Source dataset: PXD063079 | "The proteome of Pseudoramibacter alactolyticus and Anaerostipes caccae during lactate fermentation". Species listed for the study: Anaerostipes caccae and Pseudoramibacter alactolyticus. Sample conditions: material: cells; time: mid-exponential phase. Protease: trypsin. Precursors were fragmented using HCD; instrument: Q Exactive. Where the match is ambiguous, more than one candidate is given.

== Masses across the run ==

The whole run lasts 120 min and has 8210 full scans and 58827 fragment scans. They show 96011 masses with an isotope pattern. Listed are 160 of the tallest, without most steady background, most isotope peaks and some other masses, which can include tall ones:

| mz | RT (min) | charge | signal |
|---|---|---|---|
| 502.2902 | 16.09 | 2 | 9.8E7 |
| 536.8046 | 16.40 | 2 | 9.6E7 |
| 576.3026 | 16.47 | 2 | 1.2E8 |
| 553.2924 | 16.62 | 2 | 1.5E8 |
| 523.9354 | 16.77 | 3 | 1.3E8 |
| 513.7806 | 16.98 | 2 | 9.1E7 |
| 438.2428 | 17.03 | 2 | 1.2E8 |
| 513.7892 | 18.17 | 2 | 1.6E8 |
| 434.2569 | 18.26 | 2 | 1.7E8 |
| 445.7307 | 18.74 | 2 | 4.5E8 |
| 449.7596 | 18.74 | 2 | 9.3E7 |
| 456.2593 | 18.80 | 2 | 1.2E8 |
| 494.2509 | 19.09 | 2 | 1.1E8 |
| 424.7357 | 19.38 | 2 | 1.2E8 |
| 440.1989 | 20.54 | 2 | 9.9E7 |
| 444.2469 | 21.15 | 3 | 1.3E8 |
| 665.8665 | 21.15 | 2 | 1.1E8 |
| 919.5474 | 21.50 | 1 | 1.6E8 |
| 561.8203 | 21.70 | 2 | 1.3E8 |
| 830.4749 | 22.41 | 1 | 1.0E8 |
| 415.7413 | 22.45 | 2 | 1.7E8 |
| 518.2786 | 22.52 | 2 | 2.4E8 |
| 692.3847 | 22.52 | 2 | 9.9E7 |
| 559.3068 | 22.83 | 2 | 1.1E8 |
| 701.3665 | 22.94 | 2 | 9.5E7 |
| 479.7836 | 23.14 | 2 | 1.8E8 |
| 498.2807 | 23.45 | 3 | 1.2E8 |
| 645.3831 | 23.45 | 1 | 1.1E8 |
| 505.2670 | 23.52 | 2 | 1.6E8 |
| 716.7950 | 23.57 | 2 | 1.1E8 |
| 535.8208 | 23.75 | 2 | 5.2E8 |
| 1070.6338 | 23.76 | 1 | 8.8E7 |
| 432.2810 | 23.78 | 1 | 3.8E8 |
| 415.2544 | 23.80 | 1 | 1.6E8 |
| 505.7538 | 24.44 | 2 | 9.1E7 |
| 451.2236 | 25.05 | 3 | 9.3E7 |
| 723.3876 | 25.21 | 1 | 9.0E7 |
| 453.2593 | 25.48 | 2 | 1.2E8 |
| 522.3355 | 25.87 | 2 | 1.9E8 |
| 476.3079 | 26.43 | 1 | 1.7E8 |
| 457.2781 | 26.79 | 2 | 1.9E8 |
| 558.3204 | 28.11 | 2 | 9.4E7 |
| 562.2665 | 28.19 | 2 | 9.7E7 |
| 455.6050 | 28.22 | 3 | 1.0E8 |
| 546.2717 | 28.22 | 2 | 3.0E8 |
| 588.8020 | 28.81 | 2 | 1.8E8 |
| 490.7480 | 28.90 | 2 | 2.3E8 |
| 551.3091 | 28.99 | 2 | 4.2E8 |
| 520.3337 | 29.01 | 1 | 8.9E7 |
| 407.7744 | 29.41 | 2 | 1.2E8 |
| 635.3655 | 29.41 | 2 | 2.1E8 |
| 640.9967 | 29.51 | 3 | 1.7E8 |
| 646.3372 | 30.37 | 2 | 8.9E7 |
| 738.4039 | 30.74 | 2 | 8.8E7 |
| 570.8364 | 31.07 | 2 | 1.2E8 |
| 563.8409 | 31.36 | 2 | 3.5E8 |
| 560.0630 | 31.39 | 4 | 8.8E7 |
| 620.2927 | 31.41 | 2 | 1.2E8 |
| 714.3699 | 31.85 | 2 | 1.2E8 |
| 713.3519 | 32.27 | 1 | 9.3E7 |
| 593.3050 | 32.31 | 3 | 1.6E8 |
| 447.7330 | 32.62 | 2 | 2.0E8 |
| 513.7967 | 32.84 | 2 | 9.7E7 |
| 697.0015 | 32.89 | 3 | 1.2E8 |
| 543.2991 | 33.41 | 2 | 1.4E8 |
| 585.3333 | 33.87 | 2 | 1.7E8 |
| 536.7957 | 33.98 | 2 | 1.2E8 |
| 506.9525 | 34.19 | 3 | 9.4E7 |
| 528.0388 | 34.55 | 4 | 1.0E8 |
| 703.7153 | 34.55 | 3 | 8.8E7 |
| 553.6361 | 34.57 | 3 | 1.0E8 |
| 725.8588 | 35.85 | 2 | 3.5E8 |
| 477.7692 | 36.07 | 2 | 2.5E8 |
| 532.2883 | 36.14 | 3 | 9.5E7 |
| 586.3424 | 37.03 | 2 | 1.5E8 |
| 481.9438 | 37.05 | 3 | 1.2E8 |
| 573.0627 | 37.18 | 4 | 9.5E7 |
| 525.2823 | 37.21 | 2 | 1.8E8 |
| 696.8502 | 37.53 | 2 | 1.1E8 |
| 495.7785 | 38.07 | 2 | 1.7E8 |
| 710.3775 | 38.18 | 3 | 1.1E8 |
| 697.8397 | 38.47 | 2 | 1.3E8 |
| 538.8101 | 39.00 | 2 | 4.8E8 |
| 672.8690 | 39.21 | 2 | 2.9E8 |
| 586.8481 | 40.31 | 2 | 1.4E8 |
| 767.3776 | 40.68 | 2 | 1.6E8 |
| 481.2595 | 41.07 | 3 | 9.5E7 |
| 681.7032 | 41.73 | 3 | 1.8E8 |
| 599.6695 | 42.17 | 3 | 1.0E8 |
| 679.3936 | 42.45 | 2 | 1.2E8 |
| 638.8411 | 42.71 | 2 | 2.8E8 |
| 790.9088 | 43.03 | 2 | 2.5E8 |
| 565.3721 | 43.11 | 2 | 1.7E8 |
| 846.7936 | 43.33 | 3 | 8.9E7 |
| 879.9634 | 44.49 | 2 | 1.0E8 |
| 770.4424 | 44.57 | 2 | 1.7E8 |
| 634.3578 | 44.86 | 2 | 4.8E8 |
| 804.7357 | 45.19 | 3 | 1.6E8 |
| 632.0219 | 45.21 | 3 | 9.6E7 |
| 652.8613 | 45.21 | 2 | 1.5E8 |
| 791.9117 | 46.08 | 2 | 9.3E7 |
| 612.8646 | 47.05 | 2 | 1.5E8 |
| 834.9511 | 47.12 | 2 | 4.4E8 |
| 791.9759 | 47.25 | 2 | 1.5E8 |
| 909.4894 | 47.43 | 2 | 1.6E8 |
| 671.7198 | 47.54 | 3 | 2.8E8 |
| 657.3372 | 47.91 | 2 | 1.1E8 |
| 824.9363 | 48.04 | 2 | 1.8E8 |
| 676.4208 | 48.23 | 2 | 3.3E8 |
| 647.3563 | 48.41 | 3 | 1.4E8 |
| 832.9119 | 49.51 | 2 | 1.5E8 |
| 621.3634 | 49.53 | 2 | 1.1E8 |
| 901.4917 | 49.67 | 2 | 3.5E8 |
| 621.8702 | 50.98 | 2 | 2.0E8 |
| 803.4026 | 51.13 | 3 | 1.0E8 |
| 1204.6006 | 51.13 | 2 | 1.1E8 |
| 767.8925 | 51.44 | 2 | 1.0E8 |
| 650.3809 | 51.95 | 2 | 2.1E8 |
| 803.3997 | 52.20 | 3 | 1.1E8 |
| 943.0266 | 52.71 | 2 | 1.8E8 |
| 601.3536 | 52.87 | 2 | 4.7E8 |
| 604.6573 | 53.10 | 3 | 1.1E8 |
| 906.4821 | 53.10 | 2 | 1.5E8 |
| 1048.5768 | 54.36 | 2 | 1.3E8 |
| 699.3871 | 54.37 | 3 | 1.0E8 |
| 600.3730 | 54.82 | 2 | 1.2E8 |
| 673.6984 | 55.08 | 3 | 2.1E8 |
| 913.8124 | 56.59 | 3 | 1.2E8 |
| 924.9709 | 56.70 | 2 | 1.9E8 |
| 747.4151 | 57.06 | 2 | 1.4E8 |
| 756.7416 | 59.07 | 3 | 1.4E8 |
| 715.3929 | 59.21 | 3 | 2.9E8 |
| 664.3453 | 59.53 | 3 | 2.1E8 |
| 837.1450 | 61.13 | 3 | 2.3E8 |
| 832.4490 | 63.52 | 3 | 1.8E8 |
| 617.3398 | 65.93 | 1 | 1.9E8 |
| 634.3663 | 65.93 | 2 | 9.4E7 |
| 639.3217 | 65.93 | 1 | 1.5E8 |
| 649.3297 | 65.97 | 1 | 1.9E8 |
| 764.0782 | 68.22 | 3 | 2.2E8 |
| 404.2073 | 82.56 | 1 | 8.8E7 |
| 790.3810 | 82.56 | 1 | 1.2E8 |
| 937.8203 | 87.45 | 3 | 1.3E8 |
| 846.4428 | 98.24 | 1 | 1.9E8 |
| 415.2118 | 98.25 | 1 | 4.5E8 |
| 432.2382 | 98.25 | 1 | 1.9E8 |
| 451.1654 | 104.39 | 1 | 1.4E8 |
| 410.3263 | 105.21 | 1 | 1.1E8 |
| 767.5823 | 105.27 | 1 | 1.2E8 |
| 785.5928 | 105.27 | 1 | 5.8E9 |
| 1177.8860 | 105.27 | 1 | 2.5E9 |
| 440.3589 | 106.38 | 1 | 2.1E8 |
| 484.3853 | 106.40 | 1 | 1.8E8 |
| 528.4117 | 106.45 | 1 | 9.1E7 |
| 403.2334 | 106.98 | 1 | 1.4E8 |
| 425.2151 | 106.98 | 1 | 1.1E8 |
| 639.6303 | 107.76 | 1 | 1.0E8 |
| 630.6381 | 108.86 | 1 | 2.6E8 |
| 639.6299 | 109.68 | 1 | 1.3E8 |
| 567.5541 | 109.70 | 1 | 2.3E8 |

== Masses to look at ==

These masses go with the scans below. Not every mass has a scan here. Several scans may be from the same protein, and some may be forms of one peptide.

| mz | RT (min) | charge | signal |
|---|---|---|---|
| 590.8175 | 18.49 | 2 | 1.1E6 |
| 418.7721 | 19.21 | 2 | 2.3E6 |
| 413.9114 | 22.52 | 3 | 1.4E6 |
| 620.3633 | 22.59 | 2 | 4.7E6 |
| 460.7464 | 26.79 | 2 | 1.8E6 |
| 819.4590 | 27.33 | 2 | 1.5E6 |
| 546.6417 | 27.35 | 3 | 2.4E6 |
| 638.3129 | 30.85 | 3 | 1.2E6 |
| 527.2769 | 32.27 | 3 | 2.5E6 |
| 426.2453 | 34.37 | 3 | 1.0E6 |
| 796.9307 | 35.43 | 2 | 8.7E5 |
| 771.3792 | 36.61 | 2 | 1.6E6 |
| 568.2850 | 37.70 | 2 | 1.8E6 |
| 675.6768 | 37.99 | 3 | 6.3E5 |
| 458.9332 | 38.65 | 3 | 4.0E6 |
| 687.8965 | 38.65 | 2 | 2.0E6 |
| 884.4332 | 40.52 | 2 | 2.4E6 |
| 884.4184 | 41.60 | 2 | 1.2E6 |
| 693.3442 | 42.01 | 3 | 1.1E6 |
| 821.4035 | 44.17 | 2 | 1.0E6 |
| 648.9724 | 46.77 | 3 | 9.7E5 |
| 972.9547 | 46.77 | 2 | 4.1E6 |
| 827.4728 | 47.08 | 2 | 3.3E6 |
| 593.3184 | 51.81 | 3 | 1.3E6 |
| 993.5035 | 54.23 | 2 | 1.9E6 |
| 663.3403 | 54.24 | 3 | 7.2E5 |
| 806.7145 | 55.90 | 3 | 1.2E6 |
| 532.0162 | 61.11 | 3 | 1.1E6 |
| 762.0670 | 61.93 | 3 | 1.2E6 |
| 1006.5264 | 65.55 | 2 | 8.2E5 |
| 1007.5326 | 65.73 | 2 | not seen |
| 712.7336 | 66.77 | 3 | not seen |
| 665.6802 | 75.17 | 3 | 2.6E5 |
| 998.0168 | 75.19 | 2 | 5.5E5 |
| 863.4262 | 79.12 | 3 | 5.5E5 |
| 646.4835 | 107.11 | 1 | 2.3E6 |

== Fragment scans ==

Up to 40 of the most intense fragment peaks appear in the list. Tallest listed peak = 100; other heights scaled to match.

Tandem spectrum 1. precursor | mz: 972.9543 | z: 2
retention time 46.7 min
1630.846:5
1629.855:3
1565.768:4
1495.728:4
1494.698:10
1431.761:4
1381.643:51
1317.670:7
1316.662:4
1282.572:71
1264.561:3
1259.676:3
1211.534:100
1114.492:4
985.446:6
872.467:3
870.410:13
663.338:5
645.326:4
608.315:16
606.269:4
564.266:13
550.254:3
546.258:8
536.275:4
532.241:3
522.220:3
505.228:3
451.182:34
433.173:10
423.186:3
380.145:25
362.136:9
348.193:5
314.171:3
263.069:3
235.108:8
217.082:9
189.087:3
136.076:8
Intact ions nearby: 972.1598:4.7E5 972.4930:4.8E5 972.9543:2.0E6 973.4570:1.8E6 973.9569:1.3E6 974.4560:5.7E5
Explained peaks: y5 at 608.32, y7 +FD at 870.41, y8 +D at 985.45, y9 +E at 1114.49, y10 +P at 1211.53, y10(2+) at 606.27, y11 +A at 1282.57, y12 +V at 1381.64, y14 +AI at 1565.77, b2 +SE at 217.08, b3 +Y at 380.15, b4 +A at 451.18, b5 +I at 564.27, b6 +V at 663.34, y11-H2O at 1264.56, b3-H2O at 362.14, b4-H2O at 433.17, b5-H2O at 546.26, b6-H2O at 645.33, a2 at 189.09, a4 at 423.19, a5 at 536.28, int(YA) at 235.11, int(YAI) at 348.19, imm Y at 136.08
First choice: SEYAIVAPEDFDQSAFR
Conf.: firm, 99%
From: Flavin reductase like domain-containing protein (ANACAC_01354, B0MCR2, Anaerostipes caccae)

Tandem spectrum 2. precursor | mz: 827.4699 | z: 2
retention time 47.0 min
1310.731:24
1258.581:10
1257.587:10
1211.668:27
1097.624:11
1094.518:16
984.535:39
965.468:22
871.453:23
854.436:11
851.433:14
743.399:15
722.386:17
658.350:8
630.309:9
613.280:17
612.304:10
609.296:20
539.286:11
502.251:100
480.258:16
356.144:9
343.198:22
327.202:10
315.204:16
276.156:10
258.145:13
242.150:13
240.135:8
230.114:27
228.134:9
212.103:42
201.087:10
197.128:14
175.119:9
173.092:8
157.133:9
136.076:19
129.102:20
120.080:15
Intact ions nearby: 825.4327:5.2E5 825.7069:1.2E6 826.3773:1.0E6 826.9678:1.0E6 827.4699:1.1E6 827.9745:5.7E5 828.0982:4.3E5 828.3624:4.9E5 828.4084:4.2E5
Explained peaks: y2 +EK at 276.16, y4 +PE at 502.25, y5 +Q at 630.31, y6 +L at 743.40, y7 +Q at 871.45, y8 +I at 984.54, y9 +L at 1097.62, y10 +N at 1211.67, y11 +V at 1310.73, b3 +GTA at 230.11, b4 +I at 343.20, y1-H2O at 129.10, y2-H2O at 258.15, y5-H2O at 612.30, y5-NH3 at 613.28, b3-H2O at 212.10, b6-NH3 at 539.29, a4 at 315.20, int(TA) at 173.09, int(NL) at 228.13, int(IQ) at 242.15, int(IVN) at 327.20, int(PEE) at 356.14
First choice: GTAIVNLIQLQPEEK via the M+1 peak
Conf.: firm, 99%
From: DNA gyrase subunit A (gyrA, B0MGR7, Anaerostipes caccae)

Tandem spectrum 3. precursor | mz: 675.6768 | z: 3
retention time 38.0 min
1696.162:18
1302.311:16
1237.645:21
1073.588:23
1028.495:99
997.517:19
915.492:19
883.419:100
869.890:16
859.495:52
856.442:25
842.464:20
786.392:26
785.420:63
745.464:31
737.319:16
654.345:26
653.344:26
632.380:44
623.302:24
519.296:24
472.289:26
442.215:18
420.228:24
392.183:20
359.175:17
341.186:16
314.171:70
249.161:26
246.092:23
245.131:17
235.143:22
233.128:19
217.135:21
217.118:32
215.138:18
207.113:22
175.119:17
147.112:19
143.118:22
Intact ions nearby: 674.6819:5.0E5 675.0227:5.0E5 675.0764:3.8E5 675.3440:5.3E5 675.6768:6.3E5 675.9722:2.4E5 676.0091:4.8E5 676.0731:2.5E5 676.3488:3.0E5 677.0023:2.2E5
Explained peaks: y1 +K at 147.11, y5 at 623.30, y7 +PY at 883.42, y7(2+) at 442.22, b4 at 472.29, b7 +PTD at 785.42, b8 +A at 856.44, b10 +N[Deamidated]G at 1028.50
First choice: TRLTPTDAN[Deamidated]GIPYFEEAK via the M+1 peak
Conf.: good, 90%
From: Flavin reductase like domain-containing protein (ANACAC_01354, B0MCR2, Anaerostipes caccae)

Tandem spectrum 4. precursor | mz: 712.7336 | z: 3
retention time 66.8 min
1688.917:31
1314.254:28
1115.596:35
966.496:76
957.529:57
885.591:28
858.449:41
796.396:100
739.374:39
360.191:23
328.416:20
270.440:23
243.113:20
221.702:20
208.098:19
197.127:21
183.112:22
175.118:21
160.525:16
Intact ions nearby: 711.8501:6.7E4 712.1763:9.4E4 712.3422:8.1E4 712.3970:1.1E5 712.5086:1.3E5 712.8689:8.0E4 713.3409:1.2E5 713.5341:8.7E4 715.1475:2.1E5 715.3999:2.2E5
Explained peaks: none made
First choice: unidentified

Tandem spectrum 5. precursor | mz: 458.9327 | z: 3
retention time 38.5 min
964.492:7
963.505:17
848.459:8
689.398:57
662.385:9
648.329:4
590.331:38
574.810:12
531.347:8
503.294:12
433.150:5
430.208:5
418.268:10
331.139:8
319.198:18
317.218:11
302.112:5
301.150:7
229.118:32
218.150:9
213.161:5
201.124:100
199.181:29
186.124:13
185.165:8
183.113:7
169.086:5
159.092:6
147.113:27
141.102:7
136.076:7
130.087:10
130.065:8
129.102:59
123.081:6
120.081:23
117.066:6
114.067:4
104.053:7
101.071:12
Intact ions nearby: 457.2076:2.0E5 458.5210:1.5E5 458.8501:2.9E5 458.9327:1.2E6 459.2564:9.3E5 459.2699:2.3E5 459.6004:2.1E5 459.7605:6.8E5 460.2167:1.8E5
Explained peaks: y1 +K at 147.11, y2 +A at 218.15, y3 +T at 319.20, y4 +V at 418.27, y5 +L at 531.35, y6 +M at 662.39, y7 +W at 848.46, y8 +D at 963.51, y10(2+) +GK at 574.81, y1-H2O at 129.10, y1-NH3 at 130.09, y2-NH3 at 201.12, a2 at 199.18, int(LV-CO) at 185.17, int(GK) at 186.12, int(LV) at 213.16, int(GKD) at 301.15, int(DW) at 302.11, int(KDW) at 430.21, imm M at 104.05, imm W at 159.09
First choice: LIGKDWMLVTAK
Conf.: firm, 99%
From: Flavin reductase like domain-containing protein (ANACAC_01354, B0MCR2, Anaerostipes caccae)
Apparently also in the isolation window: DLVSWGIK (2+, m/z 459.26): b2 at 229.12, y3 at 317.22, y4 at 503.29, y5 at 590.33, y6 at 689.40

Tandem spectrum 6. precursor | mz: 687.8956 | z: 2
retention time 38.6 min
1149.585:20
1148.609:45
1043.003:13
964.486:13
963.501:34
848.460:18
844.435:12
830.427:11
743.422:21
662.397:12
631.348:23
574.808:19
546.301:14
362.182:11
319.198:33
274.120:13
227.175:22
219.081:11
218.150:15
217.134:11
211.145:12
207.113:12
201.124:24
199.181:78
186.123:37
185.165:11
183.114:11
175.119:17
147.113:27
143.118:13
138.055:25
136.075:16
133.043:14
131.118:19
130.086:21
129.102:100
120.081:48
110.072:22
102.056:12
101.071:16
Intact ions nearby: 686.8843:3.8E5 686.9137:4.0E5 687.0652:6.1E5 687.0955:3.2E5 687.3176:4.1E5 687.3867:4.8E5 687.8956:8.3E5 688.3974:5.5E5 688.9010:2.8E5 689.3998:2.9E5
Same neutral mass as scan 5, at another charge and at about the same time. Recurring here: scan 5's y1, y2, y3, y6, y7, y8 and y10(2+).
Explained peaks: y1 +K at 147.11, y2 +A at 218.15, y3 +T at 319.20, y6 +MLV at 662.40, y7 +W at 848.46, y8 +D at 963.50, y9(2+) +K at 546.30, y10 +G at 1148.61, y10(2+) at 574.81, y11(2+) +I at 631.35, b2 +LI at 227.18, b7 at 844.44, y1-H2O at 129.10, y1-NH3 at 130.09, y2-NH3 at 201.12, a2 at 199.18, int(GK) at 186.12
First choice: LIGKDWMLVTAK
Conf.: firm, 99%
From: Flavin reductase like domain-containing protein (ANACAC_01354, B0MCR2, Anaerostipes caccae)

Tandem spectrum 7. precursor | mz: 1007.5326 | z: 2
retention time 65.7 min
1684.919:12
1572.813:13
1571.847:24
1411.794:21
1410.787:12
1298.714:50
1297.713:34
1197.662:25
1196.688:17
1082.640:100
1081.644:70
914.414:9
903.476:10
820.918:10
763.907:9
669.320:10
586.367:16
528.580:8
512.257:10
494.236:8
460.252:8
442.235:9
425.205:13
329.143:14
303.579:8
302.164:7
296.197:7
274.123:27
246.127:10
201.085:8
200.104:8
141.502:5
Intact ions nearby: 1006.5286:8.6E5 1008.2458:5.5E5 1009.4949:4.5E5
Explained peaks: y5 at 586.37, y10 at 1081.64, y12 +TD at 1297.71, y13 +I at 1410.79, b2 +QA at 200.10, b3 +E at 329.14, b4 +L at 442.24, b4-NH3 at 425.21, y10 iso1 at 1082.64, y12 iso1 at 1298.71, y13 iso1 at 1411.79
First choice: QAELC[Carbamidomethyl]ITDPIGEVLGQIR via the M+2 peak
Conf.: good, 90%
From: NAD-dependent protein deacetylase (cobB, B0MBI7, Anaerostipes caccae)

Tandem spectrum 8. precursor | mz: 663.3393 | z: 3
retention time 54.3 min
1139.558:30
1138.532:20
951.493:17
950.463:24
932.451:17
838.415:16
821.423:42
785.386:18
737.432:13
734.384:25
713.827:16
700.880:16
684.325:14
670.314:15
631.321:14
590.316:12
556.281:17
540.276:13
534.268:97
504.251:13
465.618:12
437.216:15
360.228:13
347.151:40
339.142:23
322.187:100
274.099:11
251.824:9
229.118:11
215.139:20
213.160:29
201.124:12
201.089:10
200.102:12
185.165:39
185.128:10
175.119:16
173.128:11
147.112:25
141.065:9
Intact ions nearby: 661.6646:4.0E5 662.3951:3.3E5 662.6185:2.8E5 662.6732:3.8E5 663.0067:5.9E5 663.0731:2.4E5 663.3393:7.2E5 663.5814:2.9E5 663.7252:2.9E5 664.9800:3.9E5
Explained peaks: y1 +R at 175.12, y2 +F at 322.19, y3 +D at 437.22, y4 +P at 534.27, y6 +SI at 734.38, y7 +S at 821.42, y8 +E at 950.46, y10 +ST at 1138.53, b2 +IV at 213.16, b3 +F at 360.23, y8-H2O at 932.45, a2 at 185.17, int(SI-CO) at 173.13, int(SI) at 201.12
First choice: IVFFGGAGVSTESSIPDFR via the M+2 peak
Conf.: firm, 99%
From: NAD-dependent protein deacetylase (cobB, B0MBI7, Anaerostipes caccae)

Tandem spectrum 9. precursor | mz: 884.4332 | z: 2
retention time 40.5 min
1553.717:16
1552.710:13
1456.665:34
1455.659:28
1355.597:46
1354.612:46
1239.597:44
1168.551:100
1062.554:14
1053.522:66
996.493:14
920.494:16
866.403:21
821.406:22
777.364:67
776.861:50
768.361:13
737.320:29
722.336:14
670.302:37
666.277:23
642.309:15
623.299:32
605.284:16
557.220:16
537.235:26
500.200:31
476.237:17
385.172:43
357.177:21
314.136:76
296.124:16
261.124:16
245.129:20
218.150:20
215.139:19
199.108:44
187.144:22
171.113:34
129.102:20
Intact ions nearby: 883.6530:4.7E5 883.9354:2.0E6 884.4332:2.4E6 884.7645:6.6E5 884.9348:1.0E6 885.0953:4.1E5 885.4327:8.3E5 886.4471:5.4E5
Explained peaks: y2 +AK at 218.15, y4 +EE at 476.24, y5 +F at 623.30, y8 +IPY at 996.49, y9 +G at 1053.52, y10 +N[Deamidated] at 1168.55, y11 +A at 1239.60, y12 +D at 1354.61, y13 +T at 1455.66, y14 +P at 1552.71, y14(2+) at 776.86, b2 +LT at 215.14, y1-H2O at 129.10, y5-H2O at 605.28, y6-H2O at 768.36, a2 at 187.14, int(GI) at 171.11, int(TP) at 199.11, int(PY) at 261.12, int(PTD-H2O) at 296.12, int(PTD) at 314.14, int(AN[Deamidated]GI) at 357.18, int(PTDA) at 385.17, int(PTDAN[Deamidated]) at 500.20, int(PYFE) at 537.24, int(PTDAN[Deamidated]G) at 557.22, int(PYFEE) at 666.28, y14(2+) iso1 at 777.36, y13 iso1 at 1456.67, y14 iso1 at 1553.72
First choice: LTPTDAN[Deamidated]GIPYFEEAK via the M+1 peak
Conf.: fair, 80%
Could also be: something else (speculative, 20%)
From: Flavin reductase like domain-containing protein (ANACAC_01354, B0MCR2, Anaerostipes caccae), if the peptide is right

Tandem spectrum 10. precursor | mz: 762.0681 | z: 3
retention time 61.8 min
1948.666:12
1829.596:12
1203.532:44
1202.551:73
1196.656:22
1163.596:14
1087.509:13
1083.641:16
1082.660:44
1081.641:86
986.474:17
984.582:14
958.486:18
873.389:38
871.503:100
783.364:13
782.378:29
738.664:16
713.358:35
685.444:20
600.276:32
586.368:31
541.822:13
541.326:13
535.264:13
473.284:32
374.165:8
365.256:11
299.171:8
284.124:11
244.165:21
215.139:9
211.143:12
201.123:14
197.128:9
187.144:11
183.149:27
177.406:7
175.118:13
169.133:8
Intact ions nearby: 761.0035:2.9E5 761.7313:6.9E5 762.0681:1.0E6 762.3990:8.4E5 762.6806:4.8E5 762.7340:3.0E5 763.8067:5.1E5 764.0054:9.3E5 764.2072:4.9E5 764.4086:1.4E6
Explained peaks: y1 +R at 175.12, y4 +GQI at 473.28, y5 +L at 586.37, y6 +V at 685.44, y8 +GE at 871.50, y9 +I at 984.58, y10 +P at 1081.64, y10(2+) at 541.33, y11 +D at 1196.66, b5 at 600.28, b6 +L at 713.36, b7 +C[Carbamidomethyl] at 873.39, b8 +I at 986.47, b9 +T at 1087.51, b10 +D at 1202.55, b9-H2O(2+) at 535.26, int(PI-CO) at 183.15, int(IT-CO) at 187.14, int(IT-H2O) at 197.13, int(PI) at 211.14, int(IT) at 215.14, int(LGQ) at 299.17, y10(2+) iso1 at 541.82
First choice: DRQAELC[Carbamidomethyl]ITDPIGEVLGQIR via the M+1 peak
Conf.: firm, 99%
From: NAD-dependent protein deacetylase (cobB, B0MBI7, Anaerostipes caccae)

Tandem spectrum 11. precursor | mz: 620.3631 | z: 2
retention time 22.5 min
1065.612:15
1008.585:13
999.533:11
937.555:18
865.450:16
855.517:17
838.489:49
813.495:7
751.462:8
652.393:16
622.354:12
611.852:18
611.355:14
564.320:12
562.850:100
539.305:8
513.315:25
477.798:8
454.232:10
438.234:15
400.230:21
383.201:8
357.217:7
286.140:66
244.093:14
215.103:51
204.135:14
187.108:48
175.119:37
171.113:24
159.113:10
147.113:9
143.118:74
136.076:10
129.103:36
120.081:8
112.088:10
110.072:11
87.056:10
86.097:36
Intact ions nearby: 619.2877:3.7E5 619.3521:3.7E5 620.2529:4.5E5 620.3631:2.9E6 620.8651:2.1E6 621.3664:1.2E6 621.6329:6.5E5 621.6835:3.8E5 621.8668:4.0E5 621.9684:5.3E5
Explained peaks: y1 +R at 175.12, y3 +PQ at 400.23, y7 at 855.52, y8(2+) +V at 477.80, y9(2+) +A at 513.32, y10(2+) +V at 562.85, b2 +DV at 215.10, b3 +A at 286.14, b9 at 937.56, b10 +Q at 1065.61, y3-NH3 at 383.20, y4-NH3 at 539.31, y5-NH3 at 652.39, y6-NH3 at 751.46, y7-NH3 at 838.49, b5-H2O at 454.23, a2 at 187.11, precursor-H2O(2+) at 611.36, precursor-NH3(2+) at 611.85, int(VA-CO) at 143.12, int(VA) at 171.11, int(VAVS) at 357.22, imm L/I at 86.10, imm R-NH3 at 112.09
First choice: DVAVSVIRPQR
Conf.: firm, 99%
From: Flavin reductase like domain-containing protein (ANACAC_01354, B0MCR2, Anaerostipes caccae)

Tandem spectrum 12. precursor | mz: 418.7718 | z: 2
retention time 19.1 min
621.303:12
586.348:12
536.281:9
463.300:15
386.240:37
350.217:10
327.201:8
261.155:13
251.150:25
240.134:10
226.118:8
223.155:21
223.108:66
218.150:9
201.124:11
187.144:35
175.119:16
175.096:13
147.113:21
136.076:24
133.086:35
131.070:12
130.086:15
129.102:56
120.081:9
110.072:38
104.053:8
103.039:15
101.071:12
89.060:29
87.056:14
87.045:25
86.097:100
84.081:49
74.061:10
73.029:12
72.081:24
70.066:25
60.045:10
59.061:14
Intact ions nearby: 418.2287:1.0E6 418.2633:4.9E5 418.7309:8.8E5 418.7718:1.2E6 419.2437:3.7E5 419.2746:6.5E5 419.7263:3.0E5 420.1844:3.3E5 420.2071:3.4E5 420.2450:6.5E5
Explained peaks: y1 +K at 147.11, y2 +N at 261.16, b2 +HL at 251.15, b3 +V at 350.22, b4 +L at 463.30, y1-H2O at 129.10, y1-NH3 at 130.09, a2 at 223.16, imm V at 72.08, imm K-NH3 at 84.08, imm L/I at 86.10, imm N at 87.06, imm H at 110.07
First choice: HLVLINK
Conf.: firm, 99%
From: NAD-dependent protein deacetylase (cobB, B0MBI7, Anaerostipes caccae)

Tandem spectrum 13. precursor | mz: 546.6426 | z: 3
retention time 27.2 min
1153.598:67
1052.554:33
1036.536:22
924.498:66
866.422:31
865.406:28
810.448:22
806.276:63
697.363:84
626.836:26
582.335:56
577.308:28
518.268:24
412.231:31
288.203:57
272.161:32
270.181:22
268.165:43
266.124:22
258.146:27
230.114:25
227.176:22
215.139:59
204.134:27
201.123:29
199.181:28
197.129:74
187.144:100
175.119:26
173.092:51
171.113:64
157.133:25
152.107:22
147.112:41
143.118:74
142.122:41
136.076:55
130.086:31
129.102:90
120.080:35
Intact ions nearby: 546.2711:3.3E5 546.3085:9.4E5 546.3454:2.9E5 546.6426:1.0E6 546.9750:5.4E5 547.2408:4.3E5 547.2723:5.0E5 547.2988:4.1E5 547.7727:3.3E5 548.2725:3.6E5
Explained peaks: y1 +K at 147.11, y3 +HQ at 412.23, y5 +GL at 582.34, y6 +D at 697.36, y7 +I at 810.45, y8 +N at 924.50, y9 +Q at 1052.55, y10 +T at 1153.60, y10(2+) at 577.31, y11(2+) +V at 626.84, b2 +LT at 215.14, y1-H2O at 129.10, y1-NH3 at 130.09, y2-NH3 at 258.15, y9-NH3(2+) at 518.27, b2-H2O at 197.13, b3-H2O at 268.17, a2 at 187.14, int(AV-CO) at 143.12, int(AV) at 171.11, int(TA) at 173.09, int(VT) at 201.12, int(TQ) at 230.11, int(HQ) at 266.12, int(AVV) at 270.18, int(TAV) at 272.16
First choice: LTAVVTQNIDGLHQK via the M+1 peak
Conf.: firm, 99%
From: NAD-dependent protein deacetylase (cobB, B0MBI7, Anaerostipes caccae)

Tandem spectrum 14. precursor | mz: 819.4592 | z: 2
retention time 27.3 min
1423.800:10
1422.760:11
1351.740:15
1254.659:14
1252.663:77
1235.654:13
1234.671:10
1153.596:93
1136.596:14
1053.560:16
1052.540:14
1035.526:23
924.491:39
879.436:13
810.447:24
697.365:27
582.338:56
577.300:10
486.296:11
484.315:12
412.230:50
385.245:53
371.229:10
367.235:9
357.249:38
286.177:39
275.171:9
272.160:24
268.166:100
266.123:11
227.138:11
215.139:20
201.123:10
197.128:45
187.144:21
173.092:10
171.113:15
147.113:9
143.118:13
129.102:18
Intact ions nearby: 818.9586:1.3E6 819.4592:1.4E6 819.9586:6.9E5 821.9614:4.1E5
Explained peaks: y1 +K at 147.11, y2 +Q at 275.17, y3 +H at 412.23, y5 +GL at 582.34, y6 +D at 697.37, y7 +I at 810.45, y8 +N at 924.49, y9 +Q at 1052.54, y10 +T at 1153.60, y10(2+) at 577.30, y11 +V at 1252.66, y12 +V at 1351.74, y13 +A at 1422.76, b2 +LT at 215.14, b3 +A at 286.18, b4 +V at 385.25, b5 +V at 484.32, y1-H2O at 129.10, y9-NH3 at 1035.53, y11-NH3 at 1235.65, b2-H2O at 197.13, b3-H2O at 268.17, b4-H2O at 367.24, a2 at 187.14, a4 at 357.25, int(AV-CO) at 143.12, int(AV) at 171.11, int(TA) at 173.09, int(VT) at 201.12, int(HQ) at 266.12, int(TAV) at 272.16, int(TAVV) at 371.23
First choice: LTAVVTQNIDGLHQK via the M+1 peak
Conf.: firm, 99%
From: NAD-dependent protein deacetylase (cobB, B0MBI7, Anaerostipes caccae)

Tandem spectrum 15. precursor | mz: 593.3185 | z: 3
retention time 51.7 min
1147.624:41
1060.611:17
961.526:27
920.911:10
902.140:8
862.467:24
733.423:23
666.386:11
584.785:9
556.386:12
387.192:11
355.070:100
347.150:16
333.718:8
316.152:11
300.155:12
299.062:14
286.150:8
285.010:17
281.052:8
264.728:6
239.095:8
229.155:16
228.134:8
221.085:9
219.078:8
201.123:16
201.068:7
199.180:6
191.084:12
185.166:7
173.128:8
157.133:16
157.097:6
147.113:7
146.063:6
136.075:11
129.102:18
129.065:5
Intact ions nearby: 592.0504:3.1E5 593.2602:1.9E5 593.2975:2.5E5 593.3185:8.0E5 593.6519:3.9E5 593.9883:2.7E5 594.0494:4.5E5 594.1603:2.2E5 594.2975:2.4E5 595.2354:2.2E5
Explained peaks: y1 +K at 147.11, y6 at 733.42, y7 +E at 862.47, y8 +V at 961.53, y9 +V at 1060.61, y10 +S at 1147.62, y12(2+) +AI at 666.39, b2 +MS at 219.08, y1-H2O at 129.10, b2-H2O at 201.07, a2 at 191.08, int(LDA) at 300.16, int(SLD) at 316.15
First choice: MSLDAISVVETDITRK
Conf.: firm, 99%
From: RNA polymerase principal sigma factor HrdB domain protein (ANACAC_01876, B0ME81, Anaerostipes caccae)

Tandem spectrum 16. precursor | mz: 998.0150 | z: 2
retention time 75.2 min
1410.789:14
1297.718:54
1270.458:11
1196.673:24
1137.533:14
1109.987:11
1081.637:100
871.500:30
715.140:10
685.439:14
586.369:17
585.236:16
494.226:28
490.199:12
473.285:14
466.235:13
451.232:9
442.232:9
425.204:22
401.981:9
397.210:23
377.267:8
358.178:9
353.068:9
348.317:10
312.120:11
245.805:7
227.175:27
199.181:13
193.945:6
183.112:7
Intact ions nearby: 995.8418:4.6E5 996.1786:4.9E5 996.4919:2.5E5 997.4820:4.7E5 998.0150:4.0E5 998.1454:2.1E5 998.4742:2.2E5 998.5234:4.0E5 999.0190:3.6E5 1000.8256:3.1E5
Explained peaks: y4 at 473.29, y5 +L at 586.37, y6 +V at 685.44, y8 +GE at 871.50, y10 +PI at 1081.64, y11 +D at 1196.67, y12 +T at 1297.72, y13 +I at 1410.79, b3 +[Gln->pyro-Glu]-QAE at 312.12, b4 +L at 425.20, b5 +C[Carbamidomethyl] at 585.24, a4 at 397.21, int(C[Carbamidomethyl]ITD) at 490.20
First choice: [Gln->pyro-Glu]-QAELC[Carbamidomethyl]ITDPIGEVLGQIR
Conf.: firm, 99%
From: NAD-dependent protein deacetylase (cobB, B0MBI7, Anaerostipes caccae)

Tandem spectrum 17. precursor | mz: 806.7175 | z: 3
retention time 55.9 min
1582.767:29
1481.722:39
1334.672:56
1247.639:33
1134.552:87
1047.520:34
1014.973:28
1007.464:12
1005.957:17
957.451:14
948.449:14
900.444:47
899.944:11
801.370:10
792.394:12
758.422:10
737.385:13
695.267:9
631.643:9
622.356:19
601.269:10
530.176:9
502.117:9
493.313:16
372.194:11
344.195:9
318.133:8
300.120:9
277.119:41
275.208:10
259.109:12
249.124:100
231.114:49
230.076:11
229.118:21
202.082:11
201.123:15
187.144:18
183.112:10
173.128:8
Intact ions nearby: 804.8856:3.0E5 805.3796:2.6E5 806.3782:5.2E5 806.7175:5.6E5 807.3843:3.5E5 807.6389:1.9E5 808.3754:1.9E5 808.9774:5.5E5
Explained peaks: y2 +KK at 275.21, y4 +AF at 493.31, y5 +E at 622.36, y6 +D at 737.39, y7 +Y at 900.44, y8 +F at 1047.52, y9 +S at 1134.55, y10 +L at 1247.64, y11 +S at 1334.67, y12 +F at 1481.72, y13 +T at 1582.77, y15(2+) +SE at 899.94, b2 +EF at 277.12, y16-NH3(2+) at 948.45, y17-NH3(2+) at 1005.96, b2-H2O at 259.11, b3-H2O at 372.19, b5-H2O at 601.27, a2 at 249.12, int(SL-CO) at 173.13, int(SL-H2O) at 183.11, int(SL) at 201.12, int(NS) at 202.08, int(ID) at 229.12, int(DN) at 230.08, int(SET-H2O) at 300.12, int(SET) at 318.13
First choice: EFIDNSETFSLSFYDEAFKK via the M+1 peak
Conf.: tentative, 55%
Could also be: EFIDN[Deamidated]SETFSLSFYDEAFKK (tentative, 45%)
From: Flavin reductase like domain-containing protein (ANACAC_01354, B0MCR2, Anaerostipes caccae)

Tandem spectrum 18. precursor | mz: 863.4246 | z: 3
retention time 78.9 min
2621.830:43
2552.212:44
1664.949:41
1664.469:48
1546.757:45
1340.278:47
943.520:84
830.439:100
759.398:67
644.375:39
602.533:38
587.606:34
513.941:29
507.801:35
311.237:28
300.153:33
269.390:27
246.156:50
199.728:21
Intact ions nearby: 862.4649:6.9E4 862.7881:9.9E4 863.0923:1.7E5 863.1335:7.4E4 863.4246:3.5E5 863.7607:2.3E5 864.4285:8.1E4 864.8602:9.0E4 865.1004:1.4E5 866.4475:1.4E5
Explained peaks: y2 +AR at 246.16, y6 at 644.38, y7 +D at 759.40, y8 +A at 830.44, y9 +L at 943.52, b3 +LAD at 300.15
First choice: LADGEDVQNELIESMLADVALDAR via the M+1 peak
Conf.: fair, 80%
Could also be: LADGEDVQN[Deamidated]ELIESMLADVALDAR (speculative, 5%); something else (speculative, 15%)
From: RNA polymerase principal sigma factor HrdB domain protein (ANACAC_01876, B0ME81, Anaerostipes caccae)

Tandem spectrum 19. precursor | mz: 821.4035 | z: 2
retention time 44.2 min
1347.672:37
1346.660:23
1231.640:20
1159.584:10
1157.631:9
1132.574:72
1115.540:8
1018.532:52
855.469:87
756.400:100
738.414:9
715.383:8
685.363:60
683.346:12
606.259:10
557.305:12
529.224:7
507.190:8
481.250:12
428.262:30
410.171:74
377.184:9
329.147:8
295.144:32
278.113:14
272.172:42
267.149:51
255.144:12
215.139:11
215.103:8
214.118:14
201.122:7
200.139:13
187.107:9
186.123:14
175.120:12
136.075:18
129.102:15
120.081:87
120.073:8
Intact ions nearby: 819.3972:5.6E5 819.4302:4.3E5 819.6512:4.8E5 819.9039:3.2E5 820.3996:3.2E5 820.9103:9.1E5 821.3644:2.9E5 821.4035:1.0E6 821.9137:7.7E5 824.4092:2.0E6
Explained peaks: y1 +R at 175.12, y2 +P at 272.17, y4 +GV at 428.26, y5 +E at 557.31, y7 +GA at 685.36, y8 +A at 756.40, y9 +V at 855.47, y10 +Y at 1018.53, y11 +N at 1132.57, y12 +V at 1231.64, y13 +D at 1346.66, b2 +FF at 295.14, b3 +D at 410.17, y2-NH3 at 255.14, y11-NH3 at 1115.54, b5-NH3 at 606.26, a2 at 267.15, int(VN-CO) at 186.12, int(DV-CO) at 187.11, int(VN) at 214.12, int(DV) at 215.10, int(NY) at 278.11, int(DVN) at 329.15, int(VNY) at 377.18, imm F at 120.08, imm Y at 136.08, y13 iso1 at 1347.67
First choice: FFDVNYVAGAEGVPR via the M+1 peak
Conf.: good, 90%
From: NAD-dependent protein deacetylase (cobB, B0MBI7, Anaerostipes caccae)

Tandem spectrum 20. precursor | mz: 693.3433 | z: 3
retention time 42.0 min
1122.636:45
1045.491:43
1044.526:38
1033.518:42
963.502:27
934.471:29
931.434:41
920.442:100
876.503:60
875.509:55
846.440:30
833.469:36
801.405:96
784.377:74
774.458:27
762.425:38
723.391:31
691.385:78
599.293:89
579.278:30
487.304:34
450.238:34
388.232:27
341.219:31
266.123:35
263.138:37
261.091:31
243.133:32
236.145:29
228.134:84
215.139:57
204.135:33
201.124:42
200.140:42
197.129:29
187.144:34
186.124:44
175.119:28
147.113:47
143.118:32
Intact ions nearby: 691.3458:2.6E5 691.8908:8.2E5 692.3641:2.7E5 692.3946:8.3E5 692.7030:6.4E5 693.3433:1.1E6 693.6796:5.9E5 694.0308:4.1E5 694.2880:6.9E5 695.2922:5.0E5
Explained peaks: none made
First choice: unidentified

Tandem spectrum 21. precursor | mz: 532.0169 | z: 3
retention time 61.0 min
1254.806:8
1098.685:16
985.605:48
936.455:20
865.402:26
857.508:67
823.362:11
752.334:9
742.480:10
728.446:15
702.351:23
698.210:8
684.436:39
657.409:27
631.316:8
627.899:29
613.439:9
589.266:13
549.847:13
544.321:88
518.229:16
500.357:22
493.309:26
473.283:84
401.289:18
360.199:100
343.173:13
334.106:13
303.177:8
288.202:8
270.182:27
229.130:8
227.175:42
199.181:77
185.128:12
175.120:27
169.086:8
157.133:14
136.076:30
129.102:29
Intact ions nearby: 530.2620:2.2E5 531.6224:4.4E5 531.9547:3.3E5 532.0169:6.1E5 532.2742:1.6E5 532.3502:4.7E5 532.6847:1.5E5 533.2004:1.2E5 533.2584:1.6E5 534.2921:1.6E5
Explained peaks: y1 +R at 175.12, y2 +I at 288.20, y3 +L at 401.29, y4 +V at 500.36, y5 +L at 613.44, y6 +E at 742.48, y7 +D at 857.51, y8 +K at 985.61, y8(2+) at 493.31, y9 +I at 1098.69, y9(2+) at 549.85, y11(2+) +GV at 627.90, y12(2+) +L at 684.44, b2 +LL at 227.18, a2 at 199.18, int(LGV) at 270.18
First choice: LLLGVIKDELVLIR
Conf.: firm, 99%
From: DNA gyrase subunit A (gyrA, B0MGR7, Anaerostipes caccae)
Apparently also in the isolation window: ALDM[Oxidation]ALAYALAIGGAR (3+, m/z 531.62): b2 at 185.13, y3 at 303.18, y4 at 360.20, y5 at 473.28, b5 at 518.23, y6 at 544.32, b6 at 631.32, y7 at 657.41, b7 at 702.35, y8 at 728.45, b9 at 936.46

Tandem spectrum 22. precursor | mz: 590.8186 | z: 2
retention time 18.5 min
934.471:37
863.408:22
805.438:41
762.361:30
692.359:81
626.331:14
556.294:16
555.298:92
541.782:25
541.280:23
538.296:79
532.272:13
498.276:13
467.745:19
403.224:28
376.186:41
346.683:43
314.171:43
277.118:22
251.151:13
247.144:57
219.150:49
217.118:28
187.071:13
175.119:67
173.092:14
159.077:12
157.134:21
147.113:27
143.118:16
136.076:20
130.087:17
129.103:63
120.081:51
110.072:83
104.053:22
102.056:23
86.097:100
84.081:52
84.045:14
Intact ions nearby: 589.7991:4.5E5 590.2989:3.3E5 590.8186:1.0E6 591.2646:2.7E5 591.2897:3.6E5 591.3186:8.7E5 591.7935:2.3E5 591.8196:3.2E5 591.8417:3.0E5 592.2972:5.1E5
Explained peaks: y1 +R at 175.12, y4 +SVH at 498.28, y5 +G at 555.30, y6 +H at 692.36, y6(2+) at 346.68, y7 +L at 805.44, y7(2+) at 403.22, y8 +E at 934.47, y8(2+) at 467.75, y9(2+) +F at 541.28, b2 +VF at 247.14, b3 +E at 376.19, b5 +LH at 626.33, y9-H2O(2+) at 532.27, a2 at 219.15, int(LH) at 251.15, int(FE) at 277.12, imm E-H2O at 84.05, imm L/I at 86.10, imm E at 102.06, imm H at 110.07, imm F at 120.08, y9(2+) iso1 at 541.78
First choice: VFELHGSVHR
Conf.: firm, 99%
From: NAD-dependent protein deacetylase (cobB, B0MBI7, Anaerostipes caccae)

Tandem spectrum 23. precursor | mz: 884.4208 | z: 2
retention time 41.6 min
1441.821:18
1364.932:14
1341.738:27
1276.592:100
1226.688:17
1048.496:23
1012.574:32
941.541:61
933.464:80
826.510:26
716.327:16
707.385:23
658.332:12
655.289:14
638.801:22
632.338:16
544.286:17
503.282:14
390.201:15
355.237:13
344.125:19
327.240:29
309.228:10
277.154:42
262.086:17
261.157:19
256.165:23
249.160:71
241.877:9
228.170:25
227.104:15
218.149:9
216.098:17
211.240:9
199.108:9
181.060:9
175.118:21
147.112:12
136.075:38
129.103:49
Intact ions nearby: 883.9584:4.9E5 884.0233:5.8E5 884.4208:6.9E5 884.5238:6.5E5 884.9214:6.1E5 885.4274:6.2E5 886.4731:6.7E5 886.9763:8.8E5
Explained peaks: y1 +K at 147.11, y2 +A at 218.15, y4 +GD at 390.20, y5 +I at 503.28, y7 +GF at 707.39, y9 +PE at 933.46, y10 +D at 1048.50, y12 +PM at 1276.59, y12(2+) at 638.80, b2 +LY at 277.15, y1-H2O at 129.10, y6-H2O at 632.34, a2 at 249.16, int(PE-CO) at 199.11, int(SQ) at 216.10, int(PE) at 227.10, int(PMD) at 344.13, imm Y at 136.08
First choice: LYSQPMDPEGFIGDAK
Conf.: firm, 99%
From: Flavin reductase like domain-containing protein (ANACAC_01354, B0MCR2, Anaerostipes caccae)

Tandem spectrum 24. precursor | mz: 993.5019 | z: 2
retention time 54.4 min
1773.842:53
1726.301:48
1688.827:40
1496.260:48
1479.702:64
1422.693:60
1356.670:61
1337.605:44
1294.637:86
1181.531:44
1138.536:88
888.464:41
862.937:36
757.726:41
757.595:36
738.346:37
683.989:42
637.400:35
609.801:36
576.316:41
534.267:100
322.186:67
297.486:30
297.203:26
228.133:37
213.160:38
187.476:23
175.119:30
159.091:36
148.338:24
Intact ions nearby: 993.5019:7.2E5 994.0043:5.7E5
Explained peaks: y1 +R at 175.12, y2 +F at 322.19, y4 +PD at 534.27, y10 at 1138.54, y12 +GV at 1294.64, y14 +GA at 1422.69, y15 +G at 1479.70, y17 +FF at 1773.84, b2 +IV at 213.16, int(AGV) at 228.13
First choice: IVFFGGAGVSTESSIPDFR
Conf.: good, 90%
From: NAD-dependent protein deacetylase (cobB, B0MBI7, Anaerostipes caccae)

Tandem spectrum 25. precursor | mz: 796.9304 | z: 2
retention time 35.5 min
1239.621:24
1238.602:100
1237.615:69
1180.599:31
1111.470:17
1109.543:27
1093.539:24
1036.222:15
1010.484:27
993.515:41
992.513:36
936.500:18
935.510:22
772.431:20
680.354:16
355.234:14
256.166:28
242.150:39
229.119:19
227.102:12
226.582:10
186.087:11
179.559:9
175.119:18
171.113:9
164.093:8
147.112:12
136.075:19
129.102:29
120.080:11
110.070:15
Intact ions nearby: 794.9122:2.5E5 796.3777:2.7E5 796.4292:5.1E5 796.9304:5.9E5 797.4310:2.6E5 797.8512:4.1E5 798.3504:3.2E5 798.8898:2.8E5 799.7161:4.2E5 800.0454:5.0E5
Explained peaks: y1 +R at 175.12, y7 at 772.43, y9 +GY at 992.51, y11 +ST at 1180.60, y12 +G at 1237.62, b3 +AGI at 242.15, b4 +I at 355.23, imm Y at 136.08, y9 iso1 at 993.52
First choice: AGIIGSTGYAGQELVR via the M+1 peak
Conf.: good, 90%
From: N-acetyl-gamma-glutamyl-phosphate reductase (argC, B0MCF8, Anaerostipes caccae)

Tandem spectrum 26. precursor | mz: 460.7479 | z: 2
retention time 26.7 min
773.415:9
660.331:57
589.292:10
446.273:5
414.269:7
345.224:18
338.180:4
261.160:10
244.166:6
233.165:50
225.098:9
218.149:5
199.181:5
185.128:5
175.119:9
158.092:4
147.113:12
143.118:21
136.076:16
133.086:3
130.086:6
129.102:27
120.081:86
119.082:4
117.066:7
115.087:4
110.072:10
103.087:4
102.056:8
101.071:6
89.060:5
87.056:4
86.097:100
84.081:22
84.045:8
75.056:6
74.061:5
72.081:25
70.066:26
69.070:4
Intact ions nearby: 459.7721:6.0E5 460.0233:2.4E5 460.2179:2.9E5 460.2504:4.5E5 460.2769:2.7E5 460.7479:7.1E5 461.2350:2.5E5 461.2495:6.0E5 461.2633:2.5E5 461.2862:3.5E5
Explained peaks: y1 +R at 175.12, y3 +LG at 345.22, y5 +ED at 589.29, y6 +A at 660.33, y7 +L at 773.42, b2 +FL at 261.16, y1-NH3 at 158.09, a2 at 233.17, int(LA) at 185.13, imm E-H2O at 84.05, imm L/I at 86.10, imm E at 102.06, imm F at 120.08
First choice: FLAEDLGR
Conf.: firm, 99%
From: RNA polymerase principal sigma factor HrdB domain protein (ANACAC_01876, B0ME81, Anaerostipes caccae)

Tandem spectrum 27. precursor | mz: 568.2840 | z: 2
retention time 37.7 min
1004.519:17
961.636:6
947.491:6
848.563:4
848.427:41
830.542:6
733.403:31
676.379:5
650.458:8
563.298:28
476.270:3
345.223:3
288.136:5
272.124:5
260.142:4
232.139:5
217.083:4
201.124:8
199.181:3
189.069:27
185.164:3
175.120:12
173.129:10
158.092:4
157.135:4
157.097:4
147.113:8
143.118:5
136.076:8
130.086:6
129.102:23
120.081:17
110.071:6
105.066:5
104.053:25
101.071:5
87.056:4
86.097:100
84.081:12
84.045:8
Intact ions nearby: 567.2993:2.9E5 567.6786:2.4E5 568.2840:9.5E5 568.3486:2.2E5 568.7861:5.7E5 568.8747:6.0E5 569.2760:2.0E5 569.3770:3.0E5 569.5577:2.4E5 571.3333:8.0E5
Explained peaks: y1 +R at 175.12, y2 +G at 232.14, y3 +L at 345.22, y4 +M at 476.27, y5 +S at 563.30, y6 +I at 676.38, y7 +G at 733.40, y8 +D at 848.43, y9 +V at 947.49, y10 +G at 1004.52, b2 +MG at 189.07, b3 +V at 288.14, y1-NH3 at 158.09, a3 at 260.14, int(GV-CO) at 129.10, int(GV) at 157.10, int(IS-CO) at 173.13, int(IS) at 201.12, int(GVD) at 272.12, imm L/I at 86.10, imm M at 104.05
First choice: MGVDGISMLGR
Conf.: firm, 99%
From: DNA gyrase subunit A (gyrA, B0MGR7, Anaerostipes caccae)

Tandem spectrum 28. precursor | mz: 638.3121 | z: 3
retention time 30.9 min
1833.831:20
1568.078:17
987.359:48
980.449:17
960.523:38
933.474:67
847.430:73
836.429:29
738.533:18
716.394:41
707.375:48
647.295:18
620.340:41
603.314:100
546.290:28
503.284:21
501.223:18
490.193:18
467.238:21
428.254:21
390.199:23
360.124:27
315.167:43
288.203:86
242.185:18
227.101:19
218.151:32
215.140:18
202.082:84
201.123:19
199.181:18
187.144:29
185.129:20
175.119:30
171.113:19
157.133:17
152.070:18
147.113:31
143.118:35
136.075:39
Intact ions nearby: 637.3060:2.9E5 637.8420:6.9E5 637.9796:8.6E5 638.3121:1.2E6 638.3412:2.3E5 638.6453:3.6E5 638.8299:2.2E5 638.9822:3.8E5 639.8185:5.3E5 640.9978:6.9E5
Explained peaks: y1 +K at 147.11, y2 +A at 218.15, y4 +GD at 390.20, y5 +I at 503.28, y7 +GF at 707.38, y8 +E at 836.43, y9 +P at 933.47, y9(2+) at 467.24, b2 +KL at 242.19, b5 +YSQ at 620.34, y2-NH3 at 201.12, y3-H2O at 315.17, b5-NH3 at 603.31, int(PM[Oxidation]D) at 360.12, imm Y at 136.08
First choice: KLYSQPM[Oxidation]DPEGFIGDAK via the M+1 peak
Conf.: good, 90%
Could also be: KLYSQP[Oxidation]MDPEGFIGDAK via the M+1 peak (speculative, 5%)
From: Flavin reductase like domain-containing protein (ANACAC_01354, B0MCR2, Anaerostipes caccae)

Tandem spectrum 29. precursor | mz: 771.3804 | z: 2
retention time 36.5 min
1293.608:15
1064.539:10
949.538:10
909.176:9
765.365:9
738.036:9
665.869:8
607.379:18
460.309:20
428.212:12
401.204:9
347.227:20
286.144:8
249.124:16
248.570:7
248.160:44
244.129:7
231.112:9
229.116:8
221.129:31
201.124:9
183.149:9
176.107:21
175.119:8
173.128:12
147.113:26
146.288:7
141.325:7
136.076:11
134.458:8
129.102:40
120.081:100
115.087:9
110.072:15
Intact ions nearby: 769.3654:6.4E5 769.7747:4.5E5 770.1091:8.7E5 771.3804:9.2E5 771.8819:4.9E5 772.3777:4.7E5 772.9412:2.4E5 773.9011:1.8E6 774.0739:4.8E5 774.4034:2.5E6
Explained peaks: y1 +K at 147.11, y2 +T at 248.16, y3 +V at 347.23, y4 +L at 460.31, y5 +F at 607.38, y8 +QDV at 949.54, y11 +DND at 1293.61, b2 +FT at 249.12, y1-H2O at 129.10, b2-H2O at 231.11, a2 at 221.13, int(VT-CO) at 173.13, int(VT) at 201.12, imm F at 120.08
First choice: FTDNDQDVFLVTK
Conf.: firm, 99%
From: DNA gyrase subunit A (gyrA, B0MGR7, Anaerostipes caccae)

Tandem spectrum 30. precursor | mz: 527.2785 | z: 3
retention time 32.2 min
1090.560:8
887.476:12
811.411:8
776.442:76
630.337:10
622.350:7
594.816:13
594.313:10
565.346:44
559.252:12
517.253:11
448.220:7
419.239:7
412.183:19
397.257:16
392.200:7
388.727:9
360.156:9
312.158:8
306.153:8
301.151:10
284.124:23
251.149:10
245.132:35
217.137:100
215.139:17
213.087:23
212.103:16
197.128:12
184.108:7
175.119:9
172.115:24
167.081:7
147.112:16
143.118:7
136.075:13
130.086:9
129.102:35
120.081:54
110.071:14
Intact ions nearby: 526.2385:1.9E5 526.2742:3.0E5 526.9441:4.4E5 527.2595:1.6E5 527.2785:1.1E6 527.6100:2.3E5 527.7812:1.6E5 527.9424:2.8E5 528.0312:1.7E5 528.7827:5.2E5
Explained peaks: y1 +K at 147.11, y3 +HL at 397.26, y5 +PA at 565.35, y7 +PN at 776.44, y7(2+) at 388.73, y10 +DAQ at 1090.56, y11(2+) +P at 594.31, b2 +MI at 245.13, b3 +F at 392.20, y1-H2O at 129.10, y1-NH3 at 130.09, y8-NH3 at 887.48, a2 at 217.14, int(PN-CO) at 184.11, int(PN) at 212.10, int(PD) at 213.09, int(HL) at 251.15, int(PDA) at 284.12, int(FPD) at 360.16, int(PDAQ) at 412.18, int(PAHL) at 419.24, int(PNPAH) at 517.25, int(PNPAHL) at 630.34, imm H at 110.07, imm F at 120.08, y11(2+) iso1 at 594.82
First choice: MIFPDAQPNPAHLK via the M+1 peak
Conf.: firm, 99%
From: NAD-dependent protein deacetylase (cobB, B0MBI7, Anaerostipes caccae)

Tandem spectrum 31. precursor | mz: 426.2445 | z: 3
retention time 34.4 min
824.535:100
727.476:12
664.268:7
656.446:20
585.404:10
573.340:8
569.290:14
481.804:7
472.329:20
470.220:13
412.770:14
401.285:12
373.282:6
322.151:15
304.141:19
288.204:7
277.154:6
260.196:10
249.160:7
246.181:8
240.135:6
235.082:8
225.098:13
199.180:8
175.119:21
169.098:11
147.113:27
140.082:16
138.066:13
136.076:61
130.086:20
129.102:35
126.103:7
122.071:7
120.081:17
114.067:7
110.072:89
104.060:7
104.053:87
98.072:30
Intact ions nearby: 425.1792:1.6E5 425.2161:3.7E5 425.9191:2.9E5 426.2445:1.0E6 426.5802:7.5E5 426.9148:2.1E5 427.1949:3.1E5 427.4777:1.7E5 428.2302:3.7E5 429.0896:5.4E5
Explained peaks: y1 +R at 175.12, y2 +L at 288.20, y3 +L at 401.29, y4 +A at 472.33, y5 +L at 585.40, y6 +A at 656.45, y7 +A at 727.48, y8 +P at 824.54, y8(2+) at 412.77, y11(2+) +PSH at 573.34, int(PA) at 169.10, int(SH) at 225.10, int(PAA) at 240.14, int(PSH-H2O) at 304.14, int(PSH) at 322.15, imm M at 104.05, imm H at 110.07
First choice: MPSHPAALALLR
Conf.: firm, 99%
From: Threonylcarbamoyl-AMP synthase (ANACAC_02135, B0MFN6, Anaerostipes caccae)

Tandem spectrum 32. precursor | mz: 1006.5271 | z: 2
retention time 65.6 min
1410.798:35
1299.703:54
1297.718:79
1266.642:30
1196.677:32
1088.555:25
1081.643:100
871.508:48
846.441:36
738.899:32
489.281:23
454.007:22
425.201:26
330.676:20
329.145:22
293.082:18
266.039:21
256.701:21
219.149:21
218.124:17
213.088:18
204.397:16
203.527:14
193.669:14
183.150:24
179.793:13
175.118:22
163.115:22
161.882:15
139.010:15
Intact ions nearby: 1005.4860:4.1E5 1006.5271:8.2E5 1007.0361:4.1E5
Relative to scan 16, the neutral mass is about 17.02 Da heavier. The peaks in common include scan 16's y8, y10, y11, y12 and y13. Moved by the same mass: that scan's b3 to 329.15.
Explained peaks: y1 +R at 175.12, y8 at 871.51, y10 +PI at 1081.64, y11 +D at 1196.68, y12 +T at 1297.72, y13 +I at 1410.80, b3 +QAE at 329.15, b4-NH3 at 425.20, int(DP) at 213.09
First choice: QAELC[Carbamidomethyl]ITDPIGEVLGQIR
Conf.: good, 90%
From: NAD-dependent protein deacetylase (cobB, B0MBI7, Anaerostipes caccae)

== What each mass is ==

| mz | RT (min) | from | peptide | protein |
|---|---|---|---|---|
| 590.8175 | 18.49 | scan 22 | VFELHGSVHR | cobB |
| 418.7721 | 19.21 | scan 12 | HLVLINK | cobB |
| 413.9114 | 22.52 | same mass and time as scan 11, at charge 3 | DVAVSVIRPQR | Flavin reductase like domain-containing protein (B0MCR2) |
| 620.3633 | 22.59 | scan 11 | DVAVSVIRPQR | Flavin reductase like domain-containing protein (B0MCR2) |
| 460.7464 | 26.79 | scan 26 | FLAEDLGR | RNA polymerase principal sigma factor HrdB domain protein (B0ME81) |
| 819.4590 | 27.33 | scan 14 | LTAVVTQNIDGLHQK via the M+1 peak | cobB |
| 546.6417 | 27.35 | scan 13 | LTAVVTQNIDGLHQK via the M+1 peak | cobB |
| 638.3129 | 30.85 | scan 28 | KLYSQPM[Oxidation]DPEGFIGDAK via the M+1 peak (site uncertain) | Flavin reductase like domain-containing protein (B0MCR2) |
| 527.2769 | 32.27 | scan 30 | MIFPDAQPNPAHLK via the M+1 peak | cobB |
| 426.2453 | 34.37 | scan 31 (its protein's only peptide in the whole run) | MPSHPAALALLR | Threonylcarbamoyl-AMP synthase (B0MFN6) (rests on one peptide) |
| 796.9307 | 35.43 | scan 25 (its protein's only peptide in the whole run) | AGIIGSTGYAGQELVR via the M+1 peak | argC (rests on one peptide) |
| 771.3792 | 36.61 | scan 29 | FTDNDQDVFLVTK | gyrA |
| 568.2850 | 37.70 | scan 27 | MGVDGISMLGR | gyrA |
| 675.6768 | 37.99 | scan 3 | TRLTPTDAN[Deamidated]GIPYFEEAK via the M+1 peak | Flavin reductase like domain-containing protein (B0MCR2) |
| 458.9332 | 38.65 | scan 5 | LIGKDWMLVTAK | Flavin reductase like domain-containing protein (B0MCR2) |
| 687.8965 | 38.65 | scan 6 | LIGKDWMLVTAK | Flavin reductase like domain-containing protein (B0MCR2) |
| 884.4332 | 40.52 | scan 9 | LTPTDAN[Deamidated]GIPYFEEAK via the M+1 peak (uncertain) | Flavin reductase like domain-containing protein (B0MCR2), if the peptide is right |
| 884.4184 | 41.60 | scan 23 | LYSQPMDPEGFIGDAK | Flavin reductase like domain-containing protein (B0MCR2) |
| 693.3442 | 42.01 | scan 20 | unknown | - |
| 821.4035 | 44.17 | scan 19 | FFDVNYVAGAEGVPR via the M+1 peak | cobB |
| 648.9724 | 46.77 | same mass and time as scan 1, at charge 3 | SEYAIVAPEDFDQSAFR | Flavin reductase like domain-containing protein (B0MCR2) |
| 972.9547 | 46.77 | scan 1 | SEYAIVAPEDFDQSAFR | Flavin reductase like domain-containing protein (B0MCR2) |
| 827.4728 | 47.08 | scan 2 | GTAIVNLIQLQPEEK via the M+1 peak | gyrA |
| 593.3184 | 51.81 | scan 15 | MSLDAISVVETDITRK | RNA polymerase principal sigma factor HrdB domain protein (B0ME81) |
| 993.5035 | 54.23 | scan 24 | IVFFGGAGVSTESSIPDFR | cobB |
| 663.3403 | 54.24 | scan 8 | IVFFGGAGVSTESSIPDFR via the M+2 peak | cobB |
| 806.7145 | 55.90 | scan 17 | EFIDNSETFSLSFYDEAFKK via the M+1 peak (uncertain) | Flavin reductase like domain-containing protein (B0MCR2) |
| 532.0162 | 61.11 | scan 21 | LLLGVIKDELVLIR | gyrA |
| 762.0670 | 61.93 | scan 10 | DRQAELC[Carbamidomethyl]ITDPIGEVLGQIR via the M+1 peak | cobB |
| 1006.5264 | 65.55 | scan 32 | QAELC[Carbamidomethyl]ITDPIGEVLGQIR | cobB |
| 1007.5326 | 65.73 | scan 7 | QAELC[Carbamidomethyl]ITDPIGEVLGQIR via the M+2 peak | cobB |
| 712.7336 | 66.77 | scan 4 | unknown | - |
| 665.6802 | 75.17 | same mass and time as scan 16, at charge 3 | [Gln->pyro-Glu]-QAELC[Carbamidomethyl]ITDPIGEVLGQIR | cobB |
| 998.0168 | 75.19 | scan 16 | [Gln->pyro-Glu]-QAELC[Carbamidomethyl]ITDPIGEVLGQIR | cobB |
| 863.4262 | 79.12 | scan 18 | LADGEDVQNELIESMLADVALDAR via the M+1 peak (uncertain) | RNA polymerase principal sigma factor HrdB domain protein (B0ME81) |
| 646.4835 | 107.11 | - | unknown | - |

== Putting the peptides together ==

- Scans 1, 3, 5, 6, 11, 17, 23 and 28: 7 peptides of Flavin reductase like domain-containing protein (ANACAC_01354, B0MCR2, Anaerostipes caccae). These scans cover residues 28-56, 79-89, 93-112, 131-148 and 155-171 of its 199 residues. Scan 9 may belong here too.
- Scans 2, 21, 27 and 29: 4 peptides of DNA gyrase subunit A (gyrA, B0MGR7, Anaerostipes caccae). These scans cover residues 469-482, 588-602, 659-671 and 779-789 of its 828 residues.
- Scans 7, 8, 10, 12, 13, 14, 16, 19, 22, 24, 30 and 32: 8 peptides of NAD-dependent protein deacetylase (cobB, B0MBI7, Anaerostipes caccae). These scans cover residues 17-35, 73-86, 96-110, 116-125, 134-148, 208-214 and 220-239 of its 242 residues.
- Scans 15, 18 and 26: 3 peptides of RNA polymerase principal sigma factor HrdB domain protein (ANACAC_01876, B0ME81, Anaerostipes caccae). These scans cover residues 103-126, 203-210 and 234-249 of its 249 residues.